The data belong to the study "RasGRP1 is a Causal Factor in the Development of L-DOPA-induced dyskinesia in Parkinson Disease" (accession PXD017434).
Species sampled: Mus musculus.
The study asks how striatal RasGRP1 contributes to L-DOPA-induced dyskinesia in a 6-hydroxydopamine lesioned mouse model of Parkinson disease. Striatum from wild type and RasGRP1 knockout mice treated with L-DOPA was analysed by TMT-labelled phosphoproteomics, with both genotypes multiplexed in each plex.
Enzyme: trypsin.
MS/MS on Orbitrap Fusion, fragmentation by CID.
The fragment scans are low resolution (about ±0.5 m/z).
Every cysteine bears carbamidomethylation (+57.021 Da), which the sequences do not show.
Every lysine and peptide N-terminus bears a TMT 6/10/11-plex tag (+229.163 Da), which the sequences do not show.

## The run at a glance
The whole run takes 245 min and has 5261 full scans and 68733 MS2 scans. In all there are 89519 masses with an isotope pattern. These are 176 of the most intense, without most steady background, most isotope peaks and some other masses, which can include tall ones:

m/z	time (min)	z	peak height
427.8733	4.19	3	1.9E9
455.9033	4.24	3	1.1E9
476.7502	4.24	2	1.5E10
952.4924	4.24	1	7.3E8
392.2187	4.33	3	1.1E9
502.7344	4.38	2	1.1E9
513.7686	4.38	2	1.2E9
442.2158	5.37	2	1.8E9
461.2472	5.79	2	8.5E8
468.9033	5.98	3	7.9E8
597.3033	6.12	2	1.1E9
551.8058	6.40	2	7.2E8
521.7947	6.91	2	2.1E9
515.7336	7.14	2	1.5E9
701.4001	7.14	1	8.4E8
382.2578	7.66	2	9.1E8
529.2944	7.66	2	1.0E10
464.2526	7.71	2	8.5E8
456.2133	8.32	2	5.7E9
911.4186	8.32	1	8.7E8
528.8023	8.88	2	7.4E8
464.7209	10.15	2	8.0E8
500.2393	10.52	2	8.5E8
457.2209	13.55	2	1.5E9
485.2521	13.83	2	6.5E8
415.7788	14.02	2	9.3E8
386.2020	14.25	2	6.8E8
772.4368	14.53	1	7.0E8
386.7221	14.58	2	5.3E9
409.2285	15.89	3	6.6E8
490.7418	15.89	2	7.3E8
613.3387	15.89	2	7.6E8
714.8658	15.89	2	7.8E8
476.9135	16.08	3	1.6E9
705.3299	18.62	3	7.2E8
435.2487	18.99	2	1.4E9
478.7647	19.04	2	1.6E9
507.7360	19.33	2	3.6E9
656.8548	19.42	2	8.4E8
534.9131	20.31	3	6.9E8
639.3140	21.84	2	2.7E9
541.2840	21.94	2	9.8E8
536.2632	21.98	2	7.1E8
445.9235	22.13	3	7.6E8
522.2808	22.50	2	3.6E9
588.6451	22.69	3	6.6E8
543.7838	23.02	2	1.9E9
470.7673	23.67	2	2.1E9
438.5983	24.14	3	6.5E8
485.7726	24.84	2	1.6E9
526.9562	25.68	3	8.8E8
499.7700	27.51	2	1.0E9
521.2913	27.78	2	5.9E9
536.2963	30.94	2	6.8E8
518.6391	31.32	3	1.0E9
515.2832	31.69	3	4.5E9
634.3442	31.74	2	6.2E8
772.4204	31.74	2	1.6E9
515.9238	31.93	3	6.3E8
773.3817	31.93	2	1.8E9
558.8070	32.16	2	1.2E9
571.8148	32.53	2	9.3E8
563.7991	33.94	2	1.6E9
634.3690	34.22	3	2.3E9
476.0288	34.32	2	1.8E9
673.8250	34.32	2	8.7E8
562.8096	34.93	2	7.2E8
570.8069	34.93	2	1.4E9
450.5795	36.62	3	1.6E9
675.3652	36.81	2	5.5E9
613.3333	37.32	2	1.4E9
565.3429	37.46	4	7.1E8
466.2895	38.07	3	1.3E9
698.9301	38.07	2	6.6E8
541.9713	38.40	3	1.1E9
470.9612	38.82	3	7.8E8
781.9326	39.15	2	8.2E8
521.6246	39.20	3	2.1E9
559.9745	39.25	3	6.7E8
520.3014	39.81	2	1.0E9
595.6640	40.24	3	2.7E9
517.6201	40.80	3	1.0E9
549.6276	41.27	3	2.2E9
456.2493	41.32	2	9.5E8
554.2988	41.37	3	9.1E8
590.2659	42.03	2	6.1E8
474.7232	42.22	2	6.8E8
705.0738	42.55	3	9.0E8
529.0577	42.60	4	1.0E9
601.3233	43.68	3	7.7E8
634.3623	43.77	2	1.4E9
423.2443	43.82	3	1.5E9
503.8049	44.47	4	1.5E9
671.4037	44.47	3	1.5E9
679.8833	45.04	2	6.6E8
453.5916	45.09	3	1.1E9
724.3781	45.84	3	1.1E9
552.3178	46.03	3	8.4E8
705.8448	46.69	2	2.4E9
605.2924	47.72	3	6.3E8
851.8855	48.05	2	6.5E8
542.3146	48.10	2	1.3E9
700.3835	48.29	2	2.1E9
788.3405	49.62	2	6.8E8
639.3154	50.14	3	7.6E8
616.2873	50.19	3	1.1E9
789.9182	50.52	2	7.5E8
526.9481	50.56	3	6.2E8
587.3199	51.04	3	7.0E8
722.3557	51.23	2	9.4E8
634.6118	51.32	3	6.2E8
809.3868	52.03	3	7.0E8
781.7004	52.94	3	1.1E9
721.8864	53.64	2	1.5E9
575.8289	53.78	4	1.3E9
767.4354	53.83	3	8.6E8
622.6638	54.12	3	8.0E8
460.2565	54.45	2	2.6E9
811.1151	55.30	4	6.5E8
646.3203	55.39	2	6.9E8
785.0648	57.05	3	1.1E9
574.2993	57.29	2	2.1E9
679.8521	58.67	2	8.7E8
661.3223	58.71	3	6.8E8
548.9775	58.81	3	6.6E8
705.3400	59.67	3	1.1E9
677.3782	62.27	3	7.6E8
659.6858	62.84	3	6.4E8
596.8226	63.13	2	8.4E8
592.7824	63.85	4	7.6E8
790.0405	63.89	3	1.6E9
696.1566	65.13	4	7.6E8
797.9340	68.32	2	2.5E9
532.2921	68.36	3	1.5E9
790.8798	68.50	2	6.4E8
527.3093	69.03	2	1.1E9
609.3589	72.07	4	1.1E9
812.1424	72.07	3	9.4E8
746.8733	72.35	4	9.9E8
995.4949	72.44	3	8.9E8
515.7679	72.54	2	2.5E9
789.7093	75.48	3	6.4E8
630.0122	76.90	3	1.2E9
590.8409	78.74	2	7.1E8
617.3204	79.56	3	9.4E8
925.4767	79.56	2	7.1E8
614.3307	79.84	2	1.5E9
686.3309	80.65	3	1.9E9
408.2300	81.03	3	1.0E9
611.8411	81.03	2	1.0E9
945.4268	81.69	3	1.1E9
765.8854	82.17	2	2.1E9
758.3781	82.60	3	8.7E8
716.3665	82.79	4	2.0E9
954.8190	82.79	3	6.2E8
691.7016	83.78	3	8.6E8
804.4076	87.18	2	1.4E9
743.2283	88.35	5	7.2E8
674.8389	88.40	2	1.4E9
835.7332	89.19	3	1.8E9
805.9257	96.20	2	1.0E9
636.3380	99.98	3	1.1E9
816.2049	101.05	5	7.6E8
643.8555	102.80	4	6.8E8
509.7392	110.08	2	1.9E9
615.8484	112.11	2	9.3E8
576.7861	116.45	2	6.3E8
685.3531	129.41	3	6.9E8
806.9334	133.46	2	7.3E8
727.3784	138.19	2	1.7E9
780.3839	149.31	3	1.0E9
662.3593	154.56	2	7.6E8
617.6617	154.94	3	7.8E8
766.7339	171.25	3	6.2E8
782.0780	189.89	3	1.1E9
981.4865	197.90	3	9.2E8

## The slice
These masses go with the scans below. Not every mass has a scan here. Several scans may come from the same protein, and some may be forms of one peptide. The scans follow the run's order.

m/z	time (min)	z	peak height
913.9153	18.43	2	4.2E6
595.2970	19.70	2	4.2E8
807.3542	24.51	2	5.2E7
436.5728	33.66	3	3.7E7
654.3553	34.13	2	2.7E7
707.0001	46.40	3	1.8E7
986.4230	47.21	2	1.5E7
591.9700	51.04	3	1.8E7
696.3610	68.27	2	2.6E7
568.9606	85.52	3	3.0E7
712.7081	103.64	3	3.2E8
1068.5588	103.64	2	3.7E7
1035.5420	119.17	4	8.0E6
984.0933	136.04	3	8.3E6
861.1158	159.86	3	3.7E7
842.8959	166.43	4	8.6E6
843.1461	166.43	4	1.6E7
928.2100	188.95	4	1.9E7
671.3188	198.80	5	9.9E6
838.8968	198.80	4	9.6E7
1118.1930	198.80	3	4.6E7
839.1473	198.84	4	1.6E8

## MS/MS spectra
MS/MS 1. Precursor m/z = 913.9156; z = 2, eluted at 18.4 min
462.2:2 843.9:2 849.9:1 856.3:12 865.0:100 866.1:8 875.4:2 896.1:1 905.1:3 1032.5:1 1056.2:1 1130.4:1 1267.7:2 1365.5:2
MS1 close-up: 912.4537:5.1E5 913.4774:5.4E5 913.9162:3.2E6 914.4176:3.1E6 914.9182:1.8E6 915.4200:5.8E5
Fragment ions:
865.0 precursor-98^2
1365.5 b11
462.2 y4
1267.7 b11-98
Candidate: S[+79.9663]GSRPQSPSGDAESR (confidence 0.15) or GTLGSSGSSGGS[+79.9663]HPSSR (confidence 0.10) or GTLGSSGSS[+79.9663]GGSHPSSR (confidence 0.10) or GTLGSSGSSGGSHPSS[+79.9663]R (confidence 0.05) or other (confidence 0.60)

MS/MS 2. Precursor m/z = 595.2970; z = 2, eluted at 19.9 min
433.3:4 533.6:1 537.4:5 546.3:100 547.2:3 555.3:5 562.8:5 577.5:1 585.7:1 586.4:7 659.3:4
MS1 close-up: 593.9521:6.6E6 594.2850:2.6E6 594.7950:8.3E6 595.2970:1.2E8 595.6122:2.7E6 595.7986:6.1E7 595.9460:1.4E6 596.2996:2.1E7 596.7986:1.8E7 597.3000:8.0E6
Fragment ions:
546.3 precursor-98^2
586.4 precursor-18^2
433.3 y2
659.3 b5-98
Candidate: S[+79.9663]SEGSGK (confidence 0.35) or SS[+79.9663]EGSGK (confidence 0.30) or SSEGS[+79.9663]GK (confidence 0.20)
The peaks do not settle the modification site.

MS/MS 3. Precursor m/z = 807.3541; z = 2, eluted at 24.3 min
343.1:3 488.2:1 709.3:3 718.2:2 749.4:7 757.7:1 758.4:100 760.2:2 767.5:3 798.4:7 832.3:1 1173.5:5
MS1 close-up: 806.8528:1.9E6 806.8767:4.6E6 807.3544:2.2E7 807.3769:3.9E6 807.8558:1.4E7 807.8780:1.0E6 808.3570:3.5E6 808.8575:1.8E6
Fragment ions:
758.4 precursor-98^2
798.4 precursor-18^2
1173.5 b11-98
343.1 y3
832.3 b6
488.2 b2
Candidate: EEGTGESAGGS[+79.9663]PAR (confidence 0.45) or EEGTGES[+79.9663]AGGSPAR (confidence 0.10) or other (confidence 0.45)
The peaks do not settle the modification site.

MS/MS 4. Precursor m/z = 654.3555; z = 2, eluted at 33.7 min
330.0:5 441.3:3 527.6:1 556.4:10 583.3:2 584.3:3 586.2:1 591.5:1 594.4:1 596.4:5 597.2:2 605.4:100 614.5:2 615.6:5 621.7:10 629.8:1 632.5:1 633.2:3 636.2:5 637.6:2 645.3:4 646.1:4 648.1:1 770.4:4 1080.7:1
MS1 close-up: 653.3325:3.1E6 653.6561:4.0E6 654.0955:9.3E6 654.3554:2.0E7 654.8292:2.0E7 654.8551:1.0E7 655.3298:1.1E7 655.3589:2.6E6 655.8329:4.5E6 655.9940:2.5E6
Fragment ions:
605.4 precursor-98^2
556.4 b3-18
636.2 y6-98
645.3 precursor-18^2
441.3 y3
Candidate: RTSPPVS[+79.9663]VR (confidence 0.50) or RTS[+79.9663]PPVSVR (confidence 0.35) or other (confidence 0.15)
The peaks do not settle the modification site.

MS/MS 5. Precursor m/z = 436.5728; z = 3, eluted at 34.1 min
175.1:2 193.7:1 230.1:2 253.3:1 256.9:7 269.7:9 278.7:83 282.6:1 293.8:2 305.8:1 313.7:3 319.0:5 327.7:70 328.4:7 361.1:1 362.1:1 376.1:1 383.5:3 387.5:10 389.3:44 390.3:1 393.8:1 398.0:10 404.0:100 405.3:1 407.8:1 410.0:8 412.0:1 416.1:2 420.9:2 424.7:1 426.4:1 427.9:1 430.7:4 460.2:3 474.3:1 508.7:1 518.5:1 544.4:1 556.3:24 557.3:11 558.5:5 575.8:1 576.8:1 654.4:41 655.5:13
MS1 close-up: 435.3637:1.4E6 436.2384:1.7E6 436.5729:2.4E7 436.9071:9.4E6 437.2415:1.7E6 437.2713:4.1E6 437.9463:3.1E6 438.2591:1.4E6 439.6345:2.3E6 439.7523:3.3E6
Fragment ions:
404.0 precursor-98^3
278.7 b3-98^2
327.7 y6^2 or b3^2
654.4 y6
556.3 b3-98
655.5 y6+i
430.7 precursor-18^3
460.2 y4
Candidate: RTS[+79.9663]PPVSVR (confidence 0.95)

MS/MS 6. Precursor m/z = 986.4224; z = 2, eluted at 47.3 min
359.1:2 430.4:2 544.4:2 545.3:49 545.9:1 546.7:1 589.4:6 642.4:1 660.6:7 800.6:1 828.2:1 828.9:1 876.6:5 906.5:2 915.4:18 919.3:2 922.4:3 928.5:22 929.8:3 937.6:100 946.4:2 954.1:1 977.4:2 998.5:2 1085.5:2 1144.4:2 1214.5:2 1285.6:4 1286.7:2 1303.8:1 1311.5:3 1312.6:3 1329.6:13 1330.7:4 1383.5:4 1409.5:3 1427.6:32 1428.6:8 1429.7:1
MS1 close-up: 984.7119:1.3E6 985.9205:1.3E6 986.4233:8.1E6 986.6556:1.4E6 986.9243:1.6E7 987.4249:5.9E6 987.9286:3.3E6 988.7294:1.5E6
Fragment ions:
937.6 precursor-98^2
545.3 b3
1427.6 y13
1329.6 y13-98
1428.6 y13+i
660.6 y6
589.4 y5
876.6 y8
1383.5 b11
1285.6 b11-98
1409.5 y13-18
929.8 b7
977.4 precursor-18^2
998.5 b8-98
1214.5 b10-98
1085.5 b9-98
1286.7 b11-98+i
Candidate: EADPGETS[+79.9663]SEAPSETR (confidence 0.70) or EADPGET[+79.9663]SSEAPSETR (confidence 0.20) or EADPGETSS[+79.9663]EAPSETR (confidence 0.10)
The peaks do not settle the modification site.

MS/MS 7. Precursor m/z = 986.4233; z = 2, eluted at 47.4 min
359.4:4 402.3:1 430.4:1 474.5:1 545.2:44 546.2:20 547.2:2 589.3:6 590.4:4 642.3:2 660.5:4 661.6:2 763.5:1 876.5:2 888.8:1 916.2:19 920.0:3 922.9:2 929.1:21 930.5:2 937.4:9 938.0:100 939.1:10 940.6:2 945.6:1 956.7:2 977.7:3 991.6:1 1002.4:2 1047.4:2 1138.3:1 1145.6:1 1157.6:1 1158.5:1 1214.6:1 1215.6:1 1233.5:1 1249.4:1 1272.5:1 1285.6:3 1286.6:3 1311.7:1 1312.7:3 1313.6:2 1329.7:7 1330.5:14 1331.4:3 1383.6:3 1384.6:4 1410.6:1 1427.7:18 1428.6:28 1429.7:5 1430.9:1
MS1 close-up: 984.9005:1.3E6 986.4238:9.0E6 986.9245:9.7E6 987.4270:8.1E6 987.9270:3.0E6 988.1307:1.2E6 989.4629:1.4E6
Fragment ions:
545.2 b3
546.2 b3+i
1427.7 y13
1330.5 y12
937.4 precursor-98^2
1329.7 y13-98
589.3 y5
359.4 b1
660.5 y6
1331.4 y12+i
1383.6 b11
1285.6 b11-98
977.7 precursor-18^2
1214.6 b10-98
1215.6 b10-98+i
Candidate: EADPGETS[+79.9663]SEAPSETR (confidence 0.60) or EADPGETSS[+79.9663]EAPSETR (confidence 0.20) or EADPGET[+79.9663]SSEAPSETR (confidence 0.15)
The peaks do not settle the modification site.

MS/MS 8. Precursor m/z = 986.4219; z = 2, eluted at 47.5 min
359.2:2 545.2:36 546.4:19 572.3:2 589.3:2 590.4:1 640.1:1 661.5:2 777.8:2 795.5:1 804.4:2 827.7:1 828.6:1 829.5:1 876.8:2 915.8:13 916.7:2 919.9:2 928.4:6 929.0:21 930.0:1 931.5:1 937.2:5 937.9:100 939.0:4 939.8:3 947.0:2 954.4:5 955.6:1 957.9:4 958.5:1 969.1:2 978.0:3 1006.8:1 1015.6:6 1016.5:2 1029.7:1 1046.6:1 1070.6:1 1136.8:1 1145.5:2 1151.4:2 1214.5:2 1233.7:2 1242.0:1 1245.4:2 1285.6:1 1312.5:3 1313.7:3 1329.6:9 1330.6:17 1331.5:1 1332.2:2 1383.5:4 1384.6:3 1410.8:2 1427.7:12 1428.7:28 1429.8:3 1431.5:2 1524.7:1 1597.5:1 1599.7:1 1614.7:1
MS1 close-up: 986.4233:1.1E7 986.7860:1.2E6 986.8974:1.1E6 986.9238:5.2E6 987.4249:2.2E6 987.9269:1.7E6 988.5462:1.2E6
Fragment ions:
545.2 b3
1330.6 y12
1427.7 y13
1329.6 y13-98
1383.5 b11
1384.6 b11+i
1214.5 b10-98
1285.6 b11-98
1331.5 y12+i
Candidate: EADPGETSS[+79.9663]EAPSETR (confidence 0.75) or EADPGETS[+79.9663]SEAPSETR (confidence 0.15) or EADPGET[+79.9663]SSEAPSETR (confidence 0.05)
The peaks do not settle the modification site.

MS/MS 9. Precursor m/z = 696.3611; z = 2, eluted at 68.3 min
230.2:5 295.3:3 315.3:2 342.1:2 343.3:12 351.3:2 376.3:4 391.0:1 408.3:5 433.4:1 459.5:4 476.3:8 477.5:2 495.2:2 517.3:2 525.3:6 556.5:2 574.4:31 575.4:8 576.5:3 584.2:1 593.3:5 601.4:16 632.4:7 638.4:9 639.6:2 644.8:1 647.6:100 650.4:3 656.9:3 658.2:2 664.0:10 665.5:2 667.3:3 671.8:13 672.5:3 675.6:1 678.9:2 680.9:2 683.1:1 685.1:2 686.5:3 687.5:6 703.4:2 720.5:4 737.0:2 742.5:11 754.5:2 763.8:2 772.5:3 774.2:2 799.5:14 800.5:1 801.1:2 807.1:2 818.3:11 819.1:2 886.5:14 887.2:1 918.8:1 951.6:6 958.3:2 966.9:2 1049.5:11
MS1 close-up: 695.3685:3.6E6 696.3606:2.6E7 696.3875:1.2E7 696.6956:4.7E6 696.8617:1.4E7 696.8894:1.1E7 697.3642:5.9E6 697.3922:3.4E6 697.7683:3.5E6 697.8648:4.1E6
Fragment ions: none
Candidate: unidentified

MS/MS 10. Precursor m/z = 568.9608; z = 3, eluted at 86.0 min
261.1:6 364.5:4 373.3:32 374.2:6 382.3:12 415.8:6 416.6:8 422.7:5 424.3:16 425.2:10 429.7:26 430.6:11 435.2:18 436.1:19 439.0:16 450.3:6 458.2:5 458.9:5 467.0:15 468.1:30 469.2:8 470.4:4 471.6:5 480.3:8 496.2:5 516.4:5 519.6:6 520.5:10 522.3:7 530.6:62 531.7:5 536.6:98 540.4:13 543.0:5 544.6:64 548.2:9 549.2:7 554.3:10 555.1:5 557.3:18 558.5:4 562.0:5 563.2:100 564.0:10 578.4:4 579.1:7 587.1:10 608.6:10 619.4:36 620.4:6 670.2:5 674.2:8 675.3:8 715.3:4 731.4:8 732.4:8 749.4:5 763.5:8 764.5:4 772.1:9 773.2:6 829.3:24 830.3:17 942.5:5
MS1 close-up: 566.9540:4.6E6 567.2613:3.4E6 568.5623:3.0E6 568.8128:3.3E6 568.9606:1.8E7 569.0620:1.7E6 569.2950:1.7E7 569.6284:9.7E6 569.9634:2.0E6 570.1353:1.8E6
Fragment ions:
563.2 precursor-18^3
536.6 precursor-98^3
530.6 b9-98^2
619.4 y11^2
468.1 b2
429.7 b6-18^2
829.3 y7
435.2 y3
439.0 b6^2
382.3 b5^2
587.1 b10-98^2
772.1 y6
548.2 y4
731.4 y7-98
763.5 b5
469.2 b2+i
422.7 y8-98^2
942.5 y8
715.3 y5
764.5 b5+i
Candidate: HTPPTIGGS[+79.9663]LPYR (confidence 0.99)

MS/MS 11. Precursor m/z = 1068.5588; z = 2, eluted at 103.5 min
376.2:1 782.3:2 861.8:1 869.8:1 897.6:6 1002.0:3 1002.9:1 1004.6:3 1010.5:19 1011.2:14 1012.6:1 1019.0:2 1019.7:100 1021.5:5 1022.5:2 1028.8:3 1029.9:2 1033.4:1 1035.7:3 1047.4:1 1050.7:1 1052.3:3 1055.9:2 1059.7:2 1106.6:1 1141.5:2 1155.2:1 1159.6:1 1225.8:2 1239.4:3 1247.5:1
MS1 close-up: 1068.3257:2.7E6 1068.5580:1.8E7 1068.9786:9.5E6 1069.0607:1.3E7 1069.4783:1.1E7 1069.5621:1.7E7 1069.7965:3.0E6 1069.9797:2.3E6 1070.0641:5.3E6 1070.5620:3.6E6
Fragment ions:
1019.7 precursor-98^2
897.6 y6
1239.4 b9
1141.5 b9-98
Candidate: AS[+79.9663]SLNENVDHSALLK (confidence 0.45) or ASS[+79.9663]LNENVDHSALLK (confidence 0.40)
The peaks do not settle the modification site.

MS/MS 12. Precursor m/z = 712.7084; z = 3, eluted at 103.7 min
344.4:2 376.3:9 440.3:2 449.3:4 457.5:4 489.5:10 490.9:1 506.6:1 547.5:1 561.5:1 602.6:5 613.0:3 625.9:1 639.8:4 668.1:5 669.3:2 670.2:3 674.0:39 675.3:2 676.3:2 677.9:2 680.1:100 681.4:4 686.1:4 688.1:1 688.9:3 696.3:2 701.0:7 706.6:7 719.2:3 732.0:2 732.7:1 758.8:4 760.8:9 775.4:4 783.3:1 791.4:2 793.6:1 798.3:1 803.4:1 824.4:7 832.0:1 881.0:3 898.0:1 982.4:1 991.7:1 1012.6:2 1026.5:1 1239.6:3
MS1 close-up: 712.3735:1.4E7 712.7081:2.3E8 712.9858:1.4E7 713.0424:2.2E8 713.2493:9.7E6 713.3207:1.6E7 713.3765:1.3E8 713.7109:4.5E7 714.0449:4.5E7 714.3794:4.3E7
Fragment ions:
680.1 precursor-98^3
674.0 y4
489.5 y2
760.8 y5
376.3 y1
824.4 b13^2
602.6 y3
775.4 b13-98^2
639.8 b10-98^2
457.5 b3-98
449.3 y6^2
1239.6 b9
688.9 b10^2
719.2 b12-98^2
881.0 b14^2
791.4 y12^2
1026.5 b8-98
Candidate: ASS[+79.9663]LNENVDHSALLK (confidence 0.50) or AS[+79.9663]SLNENVDHSALLK (confidence 0.45)
The peaks do not settle the modification site.

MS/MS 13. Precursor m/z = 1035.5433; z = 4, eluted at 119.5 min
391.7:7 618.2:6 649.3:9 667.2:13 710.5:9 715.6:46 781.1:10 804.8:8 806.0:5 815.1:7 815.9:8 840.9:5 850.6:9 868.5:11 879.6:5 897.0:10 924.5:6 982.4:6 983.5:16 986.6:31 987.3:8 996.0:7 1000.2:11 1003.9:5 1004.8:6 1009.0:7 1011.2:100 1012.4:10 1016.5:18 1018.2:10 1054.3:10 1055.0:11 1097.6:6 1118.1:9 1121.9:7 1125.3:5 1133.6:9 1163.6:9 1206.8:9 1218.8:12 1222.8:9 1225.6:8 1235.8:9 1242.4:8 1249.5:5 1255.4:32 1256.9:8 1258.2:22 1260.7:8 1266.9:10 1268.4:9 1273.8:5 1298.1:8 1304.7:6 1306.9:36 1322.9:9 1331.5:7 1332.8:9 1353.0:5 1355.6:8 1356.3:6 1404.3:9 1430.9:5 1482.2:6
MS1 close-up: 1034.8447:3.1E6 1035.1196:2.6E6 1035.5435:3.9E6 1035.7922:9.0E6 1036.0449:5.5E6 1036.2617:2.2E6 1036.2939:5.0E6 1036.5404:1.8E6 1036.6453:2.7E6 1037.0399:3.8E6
Fragment ions:
1011.2 precursor-98^4
715.6 y11^2
1306.9 b18-98^2
1255.4 b16^2
1016.5 y17^2
667.2 y10^2
1218.8 y9-17
1055.0 b12^2
1332.8 y10
1206.8 b16-98^2
1235.8 y9
1404.3 b19^2
1242.4 b17-98^2
Candidate: TKSKGS[+79.9663]LEITES[+79.9663]QSADAEPPPPPKPDLSR (confidence 0.15) or TKS[+79.9663]KGSLEITES[+79.9663]QSADAEPPPPPKPDLSR (confidence 0.10) or TKSKGSLEIT[+79.9663]ES[+79.9663]QSADAEPPPPPKPDLSR (confidence 0.10) or TKS[+79.9663]KGS[+79.9663]LEITESQSADAEPPPPPKPDLSR (confidence 0.10) or other (confidence 0.55)
The peaks do not settle the modification site.

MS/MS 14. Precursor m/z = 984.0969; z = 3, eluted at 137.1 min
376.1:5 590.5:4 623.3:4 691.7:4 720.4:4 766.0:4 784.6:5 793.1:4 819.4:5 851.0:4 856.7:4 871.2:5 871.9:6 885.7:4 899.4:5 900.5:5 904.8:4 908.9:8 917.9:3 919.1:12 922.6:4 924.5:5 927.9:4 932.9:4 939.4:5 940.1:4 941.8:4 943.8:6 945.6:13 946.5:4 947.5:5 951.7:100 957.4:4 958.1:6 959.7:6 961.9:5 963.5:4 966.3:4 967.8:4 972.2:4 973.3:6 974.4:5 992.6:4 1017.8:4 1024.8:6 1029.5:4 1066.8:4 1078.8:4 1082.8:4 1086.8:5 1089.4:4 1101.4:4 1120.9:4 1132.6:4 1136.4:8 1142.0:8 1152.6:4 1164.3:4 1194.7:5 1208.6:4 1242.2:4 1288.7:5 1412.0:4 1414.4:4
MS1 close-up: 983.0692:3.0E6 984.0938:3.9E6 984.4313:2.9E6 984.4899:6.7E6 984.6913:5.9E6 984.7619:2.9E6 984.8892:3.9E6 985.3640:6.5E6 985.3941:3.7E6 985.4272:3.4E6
Fragment ions: none
Candidate: unassigned

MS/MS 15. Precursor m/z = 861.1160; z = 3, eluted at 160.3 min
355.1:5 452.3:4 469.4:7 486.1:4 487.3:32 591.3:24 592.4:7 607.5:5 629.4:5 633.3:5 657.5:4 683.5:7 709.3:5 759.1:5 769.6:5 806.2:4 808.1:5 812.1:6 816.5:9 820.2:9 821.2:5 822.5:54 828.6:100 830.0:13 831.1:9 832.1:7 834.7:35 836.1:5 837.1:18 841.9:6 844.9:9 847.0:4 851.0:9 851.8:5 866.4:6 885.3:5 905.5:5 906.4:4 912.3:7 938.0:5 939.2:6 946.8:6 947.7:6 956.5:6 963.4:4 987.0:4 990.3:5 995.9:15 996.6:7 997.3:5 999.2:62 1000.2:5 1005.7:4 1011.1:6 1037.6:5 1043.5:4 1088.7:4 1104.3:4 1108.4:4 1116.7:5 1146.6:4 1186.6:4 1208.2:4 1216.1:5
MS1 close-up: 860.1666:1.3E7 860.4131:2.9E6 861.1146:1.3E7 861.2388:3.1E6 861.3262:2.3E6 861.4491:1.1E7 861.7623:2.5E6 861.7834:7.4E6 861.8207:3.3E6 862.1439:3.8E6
Fragment ions:
828.6 precursor-98^3
999.2 y20^2
822.5 y16^2
487.3 b3-98
591.3 y5
995.9 b18^2
851.0 y17^2
592.4 y5+i
1037.6 b8
Candidate: TSS[+79.9663]PAQGVGASVSALRPDLGFVR (confidence 0.75) or TS[+79.9663]SPAQGVGASVSALRPDLGFVR (confidence 0.10) or other (confidence 0.15)
The peaks do not settle the modification site.

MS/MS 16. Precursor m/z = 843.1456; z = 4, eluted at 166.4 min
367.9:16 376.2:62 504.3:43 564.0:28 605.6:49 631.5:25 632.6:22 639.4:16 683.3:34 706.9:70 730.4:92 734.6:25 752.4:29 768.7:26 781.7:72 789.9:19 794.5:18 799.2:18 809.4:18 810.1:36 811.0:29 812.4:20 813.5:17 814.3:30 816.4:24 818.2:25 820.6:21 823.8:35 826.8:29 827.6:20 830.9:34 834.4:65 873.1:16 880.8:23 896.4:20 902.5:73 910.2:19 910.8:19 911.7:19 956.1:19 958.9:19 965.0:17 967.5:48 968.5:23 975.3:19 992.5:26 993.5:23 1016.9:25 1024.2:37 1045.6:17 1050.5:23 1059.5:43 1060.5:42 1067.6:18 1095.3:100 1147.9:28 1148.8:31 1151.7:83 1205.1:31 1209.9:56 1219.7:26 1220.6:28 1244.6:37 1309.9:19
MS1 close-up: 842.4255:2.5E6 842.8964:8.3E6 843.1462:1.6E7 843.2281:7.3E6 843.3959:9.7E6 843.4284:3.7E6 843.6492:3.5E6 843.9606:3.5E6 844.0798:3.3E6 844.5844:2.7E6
Fragment ions:
1095.3 b19^2
1151.7 b20^2
781.7 b13^2
376.2 y1
605.6 y3
967.5 b16^2
504.3 y2
1059.5 b18^2
1024.2 b17^2
1244.6 b22^2
752.4 y4
1050.5 b18-18^2 or y7-17
975.3 y25^3 or b17-98^2
1067.6 y7
Candidate: SEPSS[+79.9663]PDHGSSAIEQDLAALDAEM[+15.9949]TQK as its M+1 isotope (confidence 0.65) or SEPS[+79.9663]SPDHGSSAIEQDLAALDAEM[+15.9949]TQK as its M+1 isotope (confidence 0.15) or S[+79.9663]EPSSPDHGSSAIEQDLAALDAEM[+15.9949]TQK as its M+1 isotope (confidence 0.05) or SEPSSPDHGSS[+79.9663]AIEQDLAALDAEM[+15.9949]TQK as its M+1 isotope (confidence 0.05)
The peaks do not settle the modification site.

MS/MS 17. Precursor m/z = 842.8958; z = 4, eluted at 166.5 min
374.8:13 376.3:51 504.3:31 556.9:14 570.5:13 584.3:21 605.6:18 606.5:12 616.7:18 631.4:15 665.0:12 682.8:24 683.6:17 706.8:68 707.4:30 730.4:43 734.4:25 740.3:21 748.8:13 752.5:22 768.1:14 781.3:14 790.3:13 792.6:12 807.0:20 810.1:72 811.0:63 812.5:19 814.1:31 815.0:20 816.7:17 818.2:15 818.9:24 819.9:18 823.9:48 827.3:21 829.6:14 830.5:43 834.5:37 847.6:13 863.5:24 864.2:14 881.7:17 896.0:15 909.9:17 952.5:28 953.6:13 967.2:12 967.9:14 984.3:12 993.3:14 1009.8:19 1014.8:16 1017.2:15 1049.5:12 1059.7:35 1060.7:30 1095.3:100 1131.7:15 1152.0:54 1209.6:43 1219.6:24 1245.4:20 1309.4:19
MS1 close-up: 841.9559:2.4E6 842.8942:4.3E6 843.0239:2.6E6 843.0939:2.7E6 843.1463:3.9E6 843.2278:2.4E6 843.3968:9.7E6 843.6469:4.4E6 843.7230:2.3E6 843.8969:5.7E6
Fragment ions:
1095.3 b19^2
1152.0 b20^2
376.3 y1
1059.7 b18^2
504.3 y2
952.5 y6
734.4 y4-18
863.5 y5-18
818.9 precursor-98^4
752.5 y4
1309.4 b23^2
605.6 y3
881.7 y5
909.9 b15^2
781.3 b13^2
967.9 b16^2
953.6 y6+i
1049.5 y7-18
Candidate: SEPSS[+79.9663]PDHGSSAIEQDLAALDAEM[+15.9949]TQK (confidence 0.65) or SEPS[+79.9663]SPDHGSSAIEQDLAALDAEM[+15.9949]TQK (confidence 0.15) or SEPSSPDHGSS[+79.9663]AIEQDLAALDAEM[+15.9949]TQK (confidence 0.10) or S[+79.9663]EPSSPDHGSSAIEQDLAALDAEM[+15.9949]TQK (confidence 0.05)
The peaks do not settle the modification site.

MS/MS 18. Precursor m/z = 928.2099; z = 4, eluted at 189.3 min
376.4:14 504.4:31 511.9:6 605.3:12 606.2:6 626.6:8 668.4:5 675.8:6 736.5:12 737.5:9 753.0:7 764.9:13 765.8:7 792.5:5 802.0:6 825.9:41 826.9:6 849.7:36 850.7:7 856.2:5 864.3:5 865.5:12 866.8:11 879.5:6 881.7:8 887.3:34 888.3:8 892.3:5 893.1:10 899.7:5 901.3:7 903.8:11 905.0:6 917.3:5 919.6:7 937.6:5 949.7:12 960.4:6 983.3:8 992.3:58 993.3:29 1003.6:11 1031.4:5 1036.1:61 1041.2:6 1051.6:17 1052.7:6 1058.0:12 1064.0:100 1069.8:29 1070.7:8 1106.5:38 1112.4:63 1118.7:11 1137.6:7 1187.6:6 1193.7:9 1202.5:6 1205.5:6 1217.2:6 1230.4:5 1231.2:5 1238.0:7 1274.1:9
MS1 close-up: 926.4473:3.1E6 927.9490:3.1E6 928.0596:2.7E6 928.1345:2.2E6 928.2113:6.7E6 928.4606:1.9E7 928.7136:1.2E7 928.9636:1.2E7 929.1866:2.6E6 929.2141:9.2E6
Fragment ions:
1112.4 b27^3
992.3 b24^3
825.9 b19^3
849.7 b20^3
887.3 b21^3
504.4 y2
1069.8 b26^3
1051.6 y7
376.4 y1
605.3 y3
736.5 y4
865.5 y5
893.1 b22-98^3
1274.1 b20^2
1193.7 b18-18^2
626.6 b7^2
919.6 y6-17
1052.7 y7+i
606.2 y3+i
1230.4 y21^2
Candidate: KSEPSS[+79.9663]PDHGSSAIEQDLAALDAEMTQK (confidence 0.50) or KSEPS[+79.9663]SPDHGSSAIEQDLAALDAEMTQK (confidence 0.10) or KSEPSSPDHGSS[+79.9663]AIEQDLAALDAEMTQK (confidence 0.10) or KSEPSSPDHGS[+79.9663]SAIEQDLAALDAEMTQK (confidence 0.10) or other (confidence 0.20)
The peaks do not settle the modification site.

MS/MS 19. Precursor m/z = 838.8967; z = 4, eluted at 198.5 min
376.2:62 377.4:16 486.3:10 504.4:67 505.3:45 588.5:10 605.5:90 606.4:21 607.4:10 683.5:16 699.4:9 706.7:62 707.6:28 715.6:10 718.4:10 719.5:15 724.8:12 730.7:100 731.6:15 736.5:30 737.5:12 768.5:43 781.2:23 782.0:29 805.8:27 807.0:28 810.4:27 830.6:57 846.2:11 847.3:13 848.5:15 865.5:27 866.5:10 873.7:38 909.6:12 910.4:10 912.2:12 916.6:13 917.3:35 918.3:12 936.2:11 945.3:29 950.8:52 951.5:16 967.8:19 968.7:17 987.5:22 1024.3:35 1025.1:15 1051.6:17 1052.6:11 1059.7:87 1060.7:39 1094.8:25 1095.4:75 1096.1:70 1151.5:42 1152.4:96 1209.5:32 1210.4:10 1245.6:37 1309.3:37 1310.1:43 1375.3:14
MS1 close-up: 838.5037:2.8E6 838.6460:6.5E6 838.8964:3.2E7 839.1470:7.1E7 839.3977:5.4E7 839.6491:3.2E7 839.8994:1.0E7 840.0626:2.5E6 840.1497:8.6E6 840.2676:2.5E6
Fragment ions:
605.5 y3
1059.7 b18^2
1095.4 b19^2
504.4 y2
376.2 y1
1151.5 b20^2
1309.3 b23^2
1024.3 b17^2
1209.5 b21^2
736.5 y4
865.5 y5
781.2 b13^2
606.4 y3+i
967.8 b16^2
1051.6 y7
377.4 y1+i
848.5 y5-17
719.5 y4-17
737.5 y4+i
724.8 b12^2
846.2 b14^2
1052.6 y7+i
866.5 y5+i
486.3 y2-18
718.4 y4-18
699.4 b5-98
Candidate: SEPSS[+79.9663]PDHGSSAIEQDLAALDAEMTQK (confidence 0.55) or SEPS[+79.9663]SPDHGSSAIEQDLAALDAEMTQK (confidence 0.15) or SEPSSPDHGSS[+79.9663]AIEQDLAALDAEMTQK (confidence 0.10) or S[+79.9663]EPSSPDHGSSAIEQDLAALDAEMTQK (confidence 0.10)
The peaks do not settle the modification site.

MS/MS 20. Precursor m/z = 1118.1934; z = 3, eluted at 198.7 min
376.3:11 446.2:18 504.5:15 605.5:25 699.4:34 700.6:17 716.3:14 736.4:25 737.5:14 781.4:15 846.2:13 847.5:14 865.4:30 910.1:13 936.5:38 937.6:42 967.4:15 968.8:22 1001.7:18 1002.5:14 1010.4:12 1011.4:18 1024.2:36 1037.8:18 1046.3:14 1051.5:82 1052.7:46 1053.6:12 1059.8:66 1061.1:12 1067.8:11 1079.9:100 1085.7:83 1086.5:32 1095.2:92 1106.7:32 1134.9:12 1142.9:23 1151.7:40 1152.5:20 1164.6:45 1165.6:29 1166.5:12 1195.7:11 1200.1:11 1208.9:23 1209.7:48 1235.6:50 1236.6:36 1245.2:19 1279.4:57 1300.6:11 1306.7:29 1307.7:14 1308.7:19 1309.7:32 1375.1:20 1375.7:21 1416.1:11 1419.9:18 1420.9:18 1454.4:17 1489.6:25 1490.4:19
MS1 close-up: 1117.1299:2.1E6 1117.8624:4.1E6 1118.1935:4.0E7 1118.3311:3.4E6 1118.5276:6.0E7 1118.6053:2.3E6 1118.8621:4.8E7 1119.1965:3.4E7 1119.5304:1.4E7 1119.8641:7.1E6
Fragment ions:
1095.2 b19^2
1085.7 precursor-98^3
1051.5 y7
1059.8 b18^2
1235.6 y9
1164.6 y8
937.6 y24^3
1151.7 b20^2
936.5 y6
1236.6 y9+i
1024.2 b17^2
699.4 b5-98
865.4 y5
1306.7 y10
1165.6 y8+i
736.4 y4
1489.6 b26^2
1375.1 b24^2
1420.9 y11+i
1419.9 y11
446.2 b2
1454.4 y25^2
967.4 b16^2
781.4 b13^2
737.5 y4+i
1046.3 b19-98^2
1307.7 y10+i
846.2 b14^2
910.1 b15^2
1010.4 b18-98^2
1195.7 b22-98^2
376.3 y1
1416.1 b25-18^2
1200.1 b21-18^2
Candidate: SEPSS[+79.9663]PDHGSSAIEQDLAALDAEMTQK (confidence 0.55) or SEPS[+79.9663]SPDHGSSAIEQDLAALDAEMTQK (confidence 0.15) or SEPSSPDHGSS[+79.9663]AIEQDLAALDAEMTQK (confidence 0.15) or SEPSSPDHGS[+79.9663]SAIEQDLAALDAEMTQK (confidence 0.10)
The peaks do not settle the modification site.

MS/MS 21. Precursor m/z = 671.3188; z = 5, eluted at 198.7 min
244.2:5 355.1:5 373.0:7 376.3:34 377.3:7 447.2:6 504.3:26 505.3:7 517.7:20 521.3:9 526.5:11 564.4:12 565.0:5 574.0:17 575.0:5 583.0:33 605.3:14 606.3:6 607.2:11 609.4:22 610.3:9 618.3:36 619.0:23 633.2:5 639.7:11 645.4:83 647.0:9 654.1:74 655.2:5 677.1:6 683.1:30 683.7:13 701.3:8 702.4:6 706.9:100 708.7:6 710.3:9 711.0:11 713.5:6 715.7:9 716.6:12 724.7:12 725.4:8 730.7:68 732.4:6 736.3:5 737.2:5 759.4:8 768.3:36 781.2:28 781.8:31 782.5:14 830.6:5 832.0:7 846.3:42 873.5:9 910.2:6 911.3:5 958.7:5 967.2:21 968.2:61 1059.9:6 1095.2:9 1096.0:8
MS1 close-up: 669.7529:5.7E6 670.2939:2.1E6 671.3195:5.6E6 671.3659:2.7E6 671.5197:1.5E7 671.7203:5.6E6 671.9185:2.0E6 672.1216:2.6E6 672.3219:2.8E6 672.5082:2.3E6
Fragment ions:
654.1 y10^2
846.3 b14^2
618.3 y9^2
376.3 y1
583.0 y8^2
781.8 b13^2
504.3 y2
967.2 b16^2
574.0 b8^2
605.3 y3
724.7 b12^2
526.5 y7^2
710.3 y11^2
1095.2 b19^2 or y19-18^2
505.3 y2+i
832.0 y13^2
377.3 y1+i
910.2 b15^2
606.3 y3+i
732.4 b13-98^2
736.3 y4
Candidate: SEPSS[+79.9663]PDHGSSAIEQDLAALDAEMTQK (confidence 0.70) or SEPS[+79.9663]SPDHGSSAIEQDLAALDAEMTQK (confidence 0.15) or S[+79.9663]EPSSPDHGSSAIEQDLAALDAEMTQK (confidence 0.05)
The peaks do not settle the modification site.

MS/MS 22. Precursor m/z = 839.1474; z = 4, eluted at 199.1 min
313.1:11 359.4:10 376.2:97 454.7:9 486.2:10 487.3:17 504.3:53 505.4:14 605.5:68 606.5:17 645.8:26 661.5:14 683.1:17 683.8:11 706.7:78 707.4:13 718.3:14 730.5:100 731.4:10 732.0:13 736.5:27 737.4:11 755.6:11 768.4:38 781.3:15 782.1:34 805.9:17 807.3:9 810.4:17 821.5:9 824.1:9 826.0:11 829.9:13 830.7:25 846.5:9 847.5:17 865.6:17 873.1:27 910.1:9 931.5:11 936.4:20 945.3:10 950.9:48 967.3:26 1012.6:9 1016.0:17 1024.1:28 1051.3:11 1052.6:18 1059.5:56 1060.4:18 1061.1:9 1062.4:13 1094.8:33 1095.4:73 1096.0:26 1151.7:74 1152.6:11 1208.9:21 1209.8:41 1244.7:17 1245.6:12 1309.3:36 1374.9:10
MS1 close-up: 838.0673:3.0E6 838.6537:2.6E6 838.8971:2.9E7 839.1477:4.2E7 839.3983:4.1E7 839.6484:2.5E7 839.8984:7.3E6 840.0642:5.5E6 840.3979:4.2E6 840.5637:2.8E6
Fragment ions:
376.2 y1
1151.7 b20^2
1095.4 b19^2
605.5 y3
1059.5 b18^2
504.3 y2
1309.3 b23^2
782.1 y20^3
1024.1 b17^2
736.5 y4
967.3 b16^2
645.8 b10^2
1208.9 b21^2
936.4 y6
606.5 y3+i
487.3 y2-17
1244.7 b22^2
865.6 y5
781.3 b13^2
505.4 y2+i
737.4 y4+i
1374.9 b24^2
910.1 b15^2
Candidate: SEPSS[+79.9663]PDHGSSAIEQDLAALDAEMTQK as its M+1 isotope (confidence 0.70) or SEPS[+79.9663]SPDHGSSAIEQDLAALDAEMTQK as its M+1 isotope (confidence 0.15) or SEPSSPDHGS[+79.9663]SAIEQDLAALDAEMTQK as its M+1 isotope (confidence 0.05) or S[+79.9663]EPSSPDHGSSAIEQDLAALDAEMTQK as its M+1 isotope (confidence 0.05)
The peaks do not settle the modification site.

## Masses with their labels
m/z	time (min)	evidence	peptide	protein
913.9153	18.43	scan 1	S[+79.9663]GSRPQSPSGDAESR (only a guess)	Kbtbd11, if the peptide is right
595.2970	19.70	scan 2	S[+79.9663]SEGSGK (site uncertain)	Plcb1
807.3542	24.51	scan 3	EEGTGESAGGS[+79.9663]PAR (only a guess)	Snph, if the peptide is right
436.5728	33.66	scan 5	RTS[+79.9663]PPVSVR	Snph
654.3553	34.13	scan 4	RTSPPVS[+79.9663]VR (site uncertain)	Snph
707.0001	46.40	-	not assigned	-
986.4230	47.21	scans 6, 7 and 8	EADPGETSS[+79.9663]EAPSETR (site uncertain)	Plcb1
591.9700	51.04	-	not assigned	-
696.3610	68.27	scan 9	not assigned	-
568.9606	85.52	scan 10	HTPPTIGGS[+79.9663]LPYR	Abi2
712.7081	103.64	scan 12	ASS[+79.9663]LNENVDHSALLK (site uncertain)	Ppp1r9b
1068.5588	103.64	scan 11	AS[+79.9663]SLNENVDHSALLK (site uncertain)	Ppp1r9b
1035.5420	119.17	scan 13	TKSKGS[+79.9663]LEITES[+79.9663]QSADAEPPPPPKPDLSR (only a guess)	Zdhhc5, if the peptide is right
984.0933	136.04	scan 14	not assigned	-
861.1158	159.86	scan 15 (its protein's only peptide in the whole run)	TSS[+79.9663]PAQGVGASVSALRPDLGFVR (site uncertain)	Pllp (rests on one peptide)
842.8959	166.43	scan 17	SEPSS[+79.9663]PDHGSSAIEQDLAALDAEM[+15.9949]TQK (site uncertain)	Plcb1
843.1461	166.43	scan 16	SEPSS[+79.9663]PDHGSSAIEQDLAALDAEM[+15.9949]TQK as its M+1 isotope (site uncertain)	Plcb1
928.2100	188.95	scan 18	KSEPSS[+79.9663]PDHGSSAIEQDLAALDAEMTQK (only a guess)	Plcb1, if the peptide is right
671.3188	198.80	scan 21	SEPSS[+79.9663]PDHGSSAIEQDLAALDAEMTQK (site uncertain)	Plcb1
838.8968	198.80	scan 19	SEPSS[+79.9663]PDHGSSAIEQDLAALDAEMTQK (site uncertain)	Plcb1
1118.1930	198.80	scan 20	SEPSS[+79.9663]PDHGSSAIEQDLAALDAEMTQK (site uncertain)	Plcb1
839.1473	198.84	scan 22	SEPSS[+79.9663]PDHGSSAIEQDLAALDAEMTQK as its M+1 isotope (site uncertain)	Plcb1

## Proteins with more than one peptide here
- Scans 2, 6, 7, 8, 16, 17, 19, 20, 21 and 22: 3 peptides of 1-phosphatidylinositol 4,5-bisphosphate phosphodiesterase beta-1 (Plcb1, Q9Z1B3). These scans cover residues 473-479, 841-856 and 978-1004 of its 1216 residues. Scan 18 may belong here too.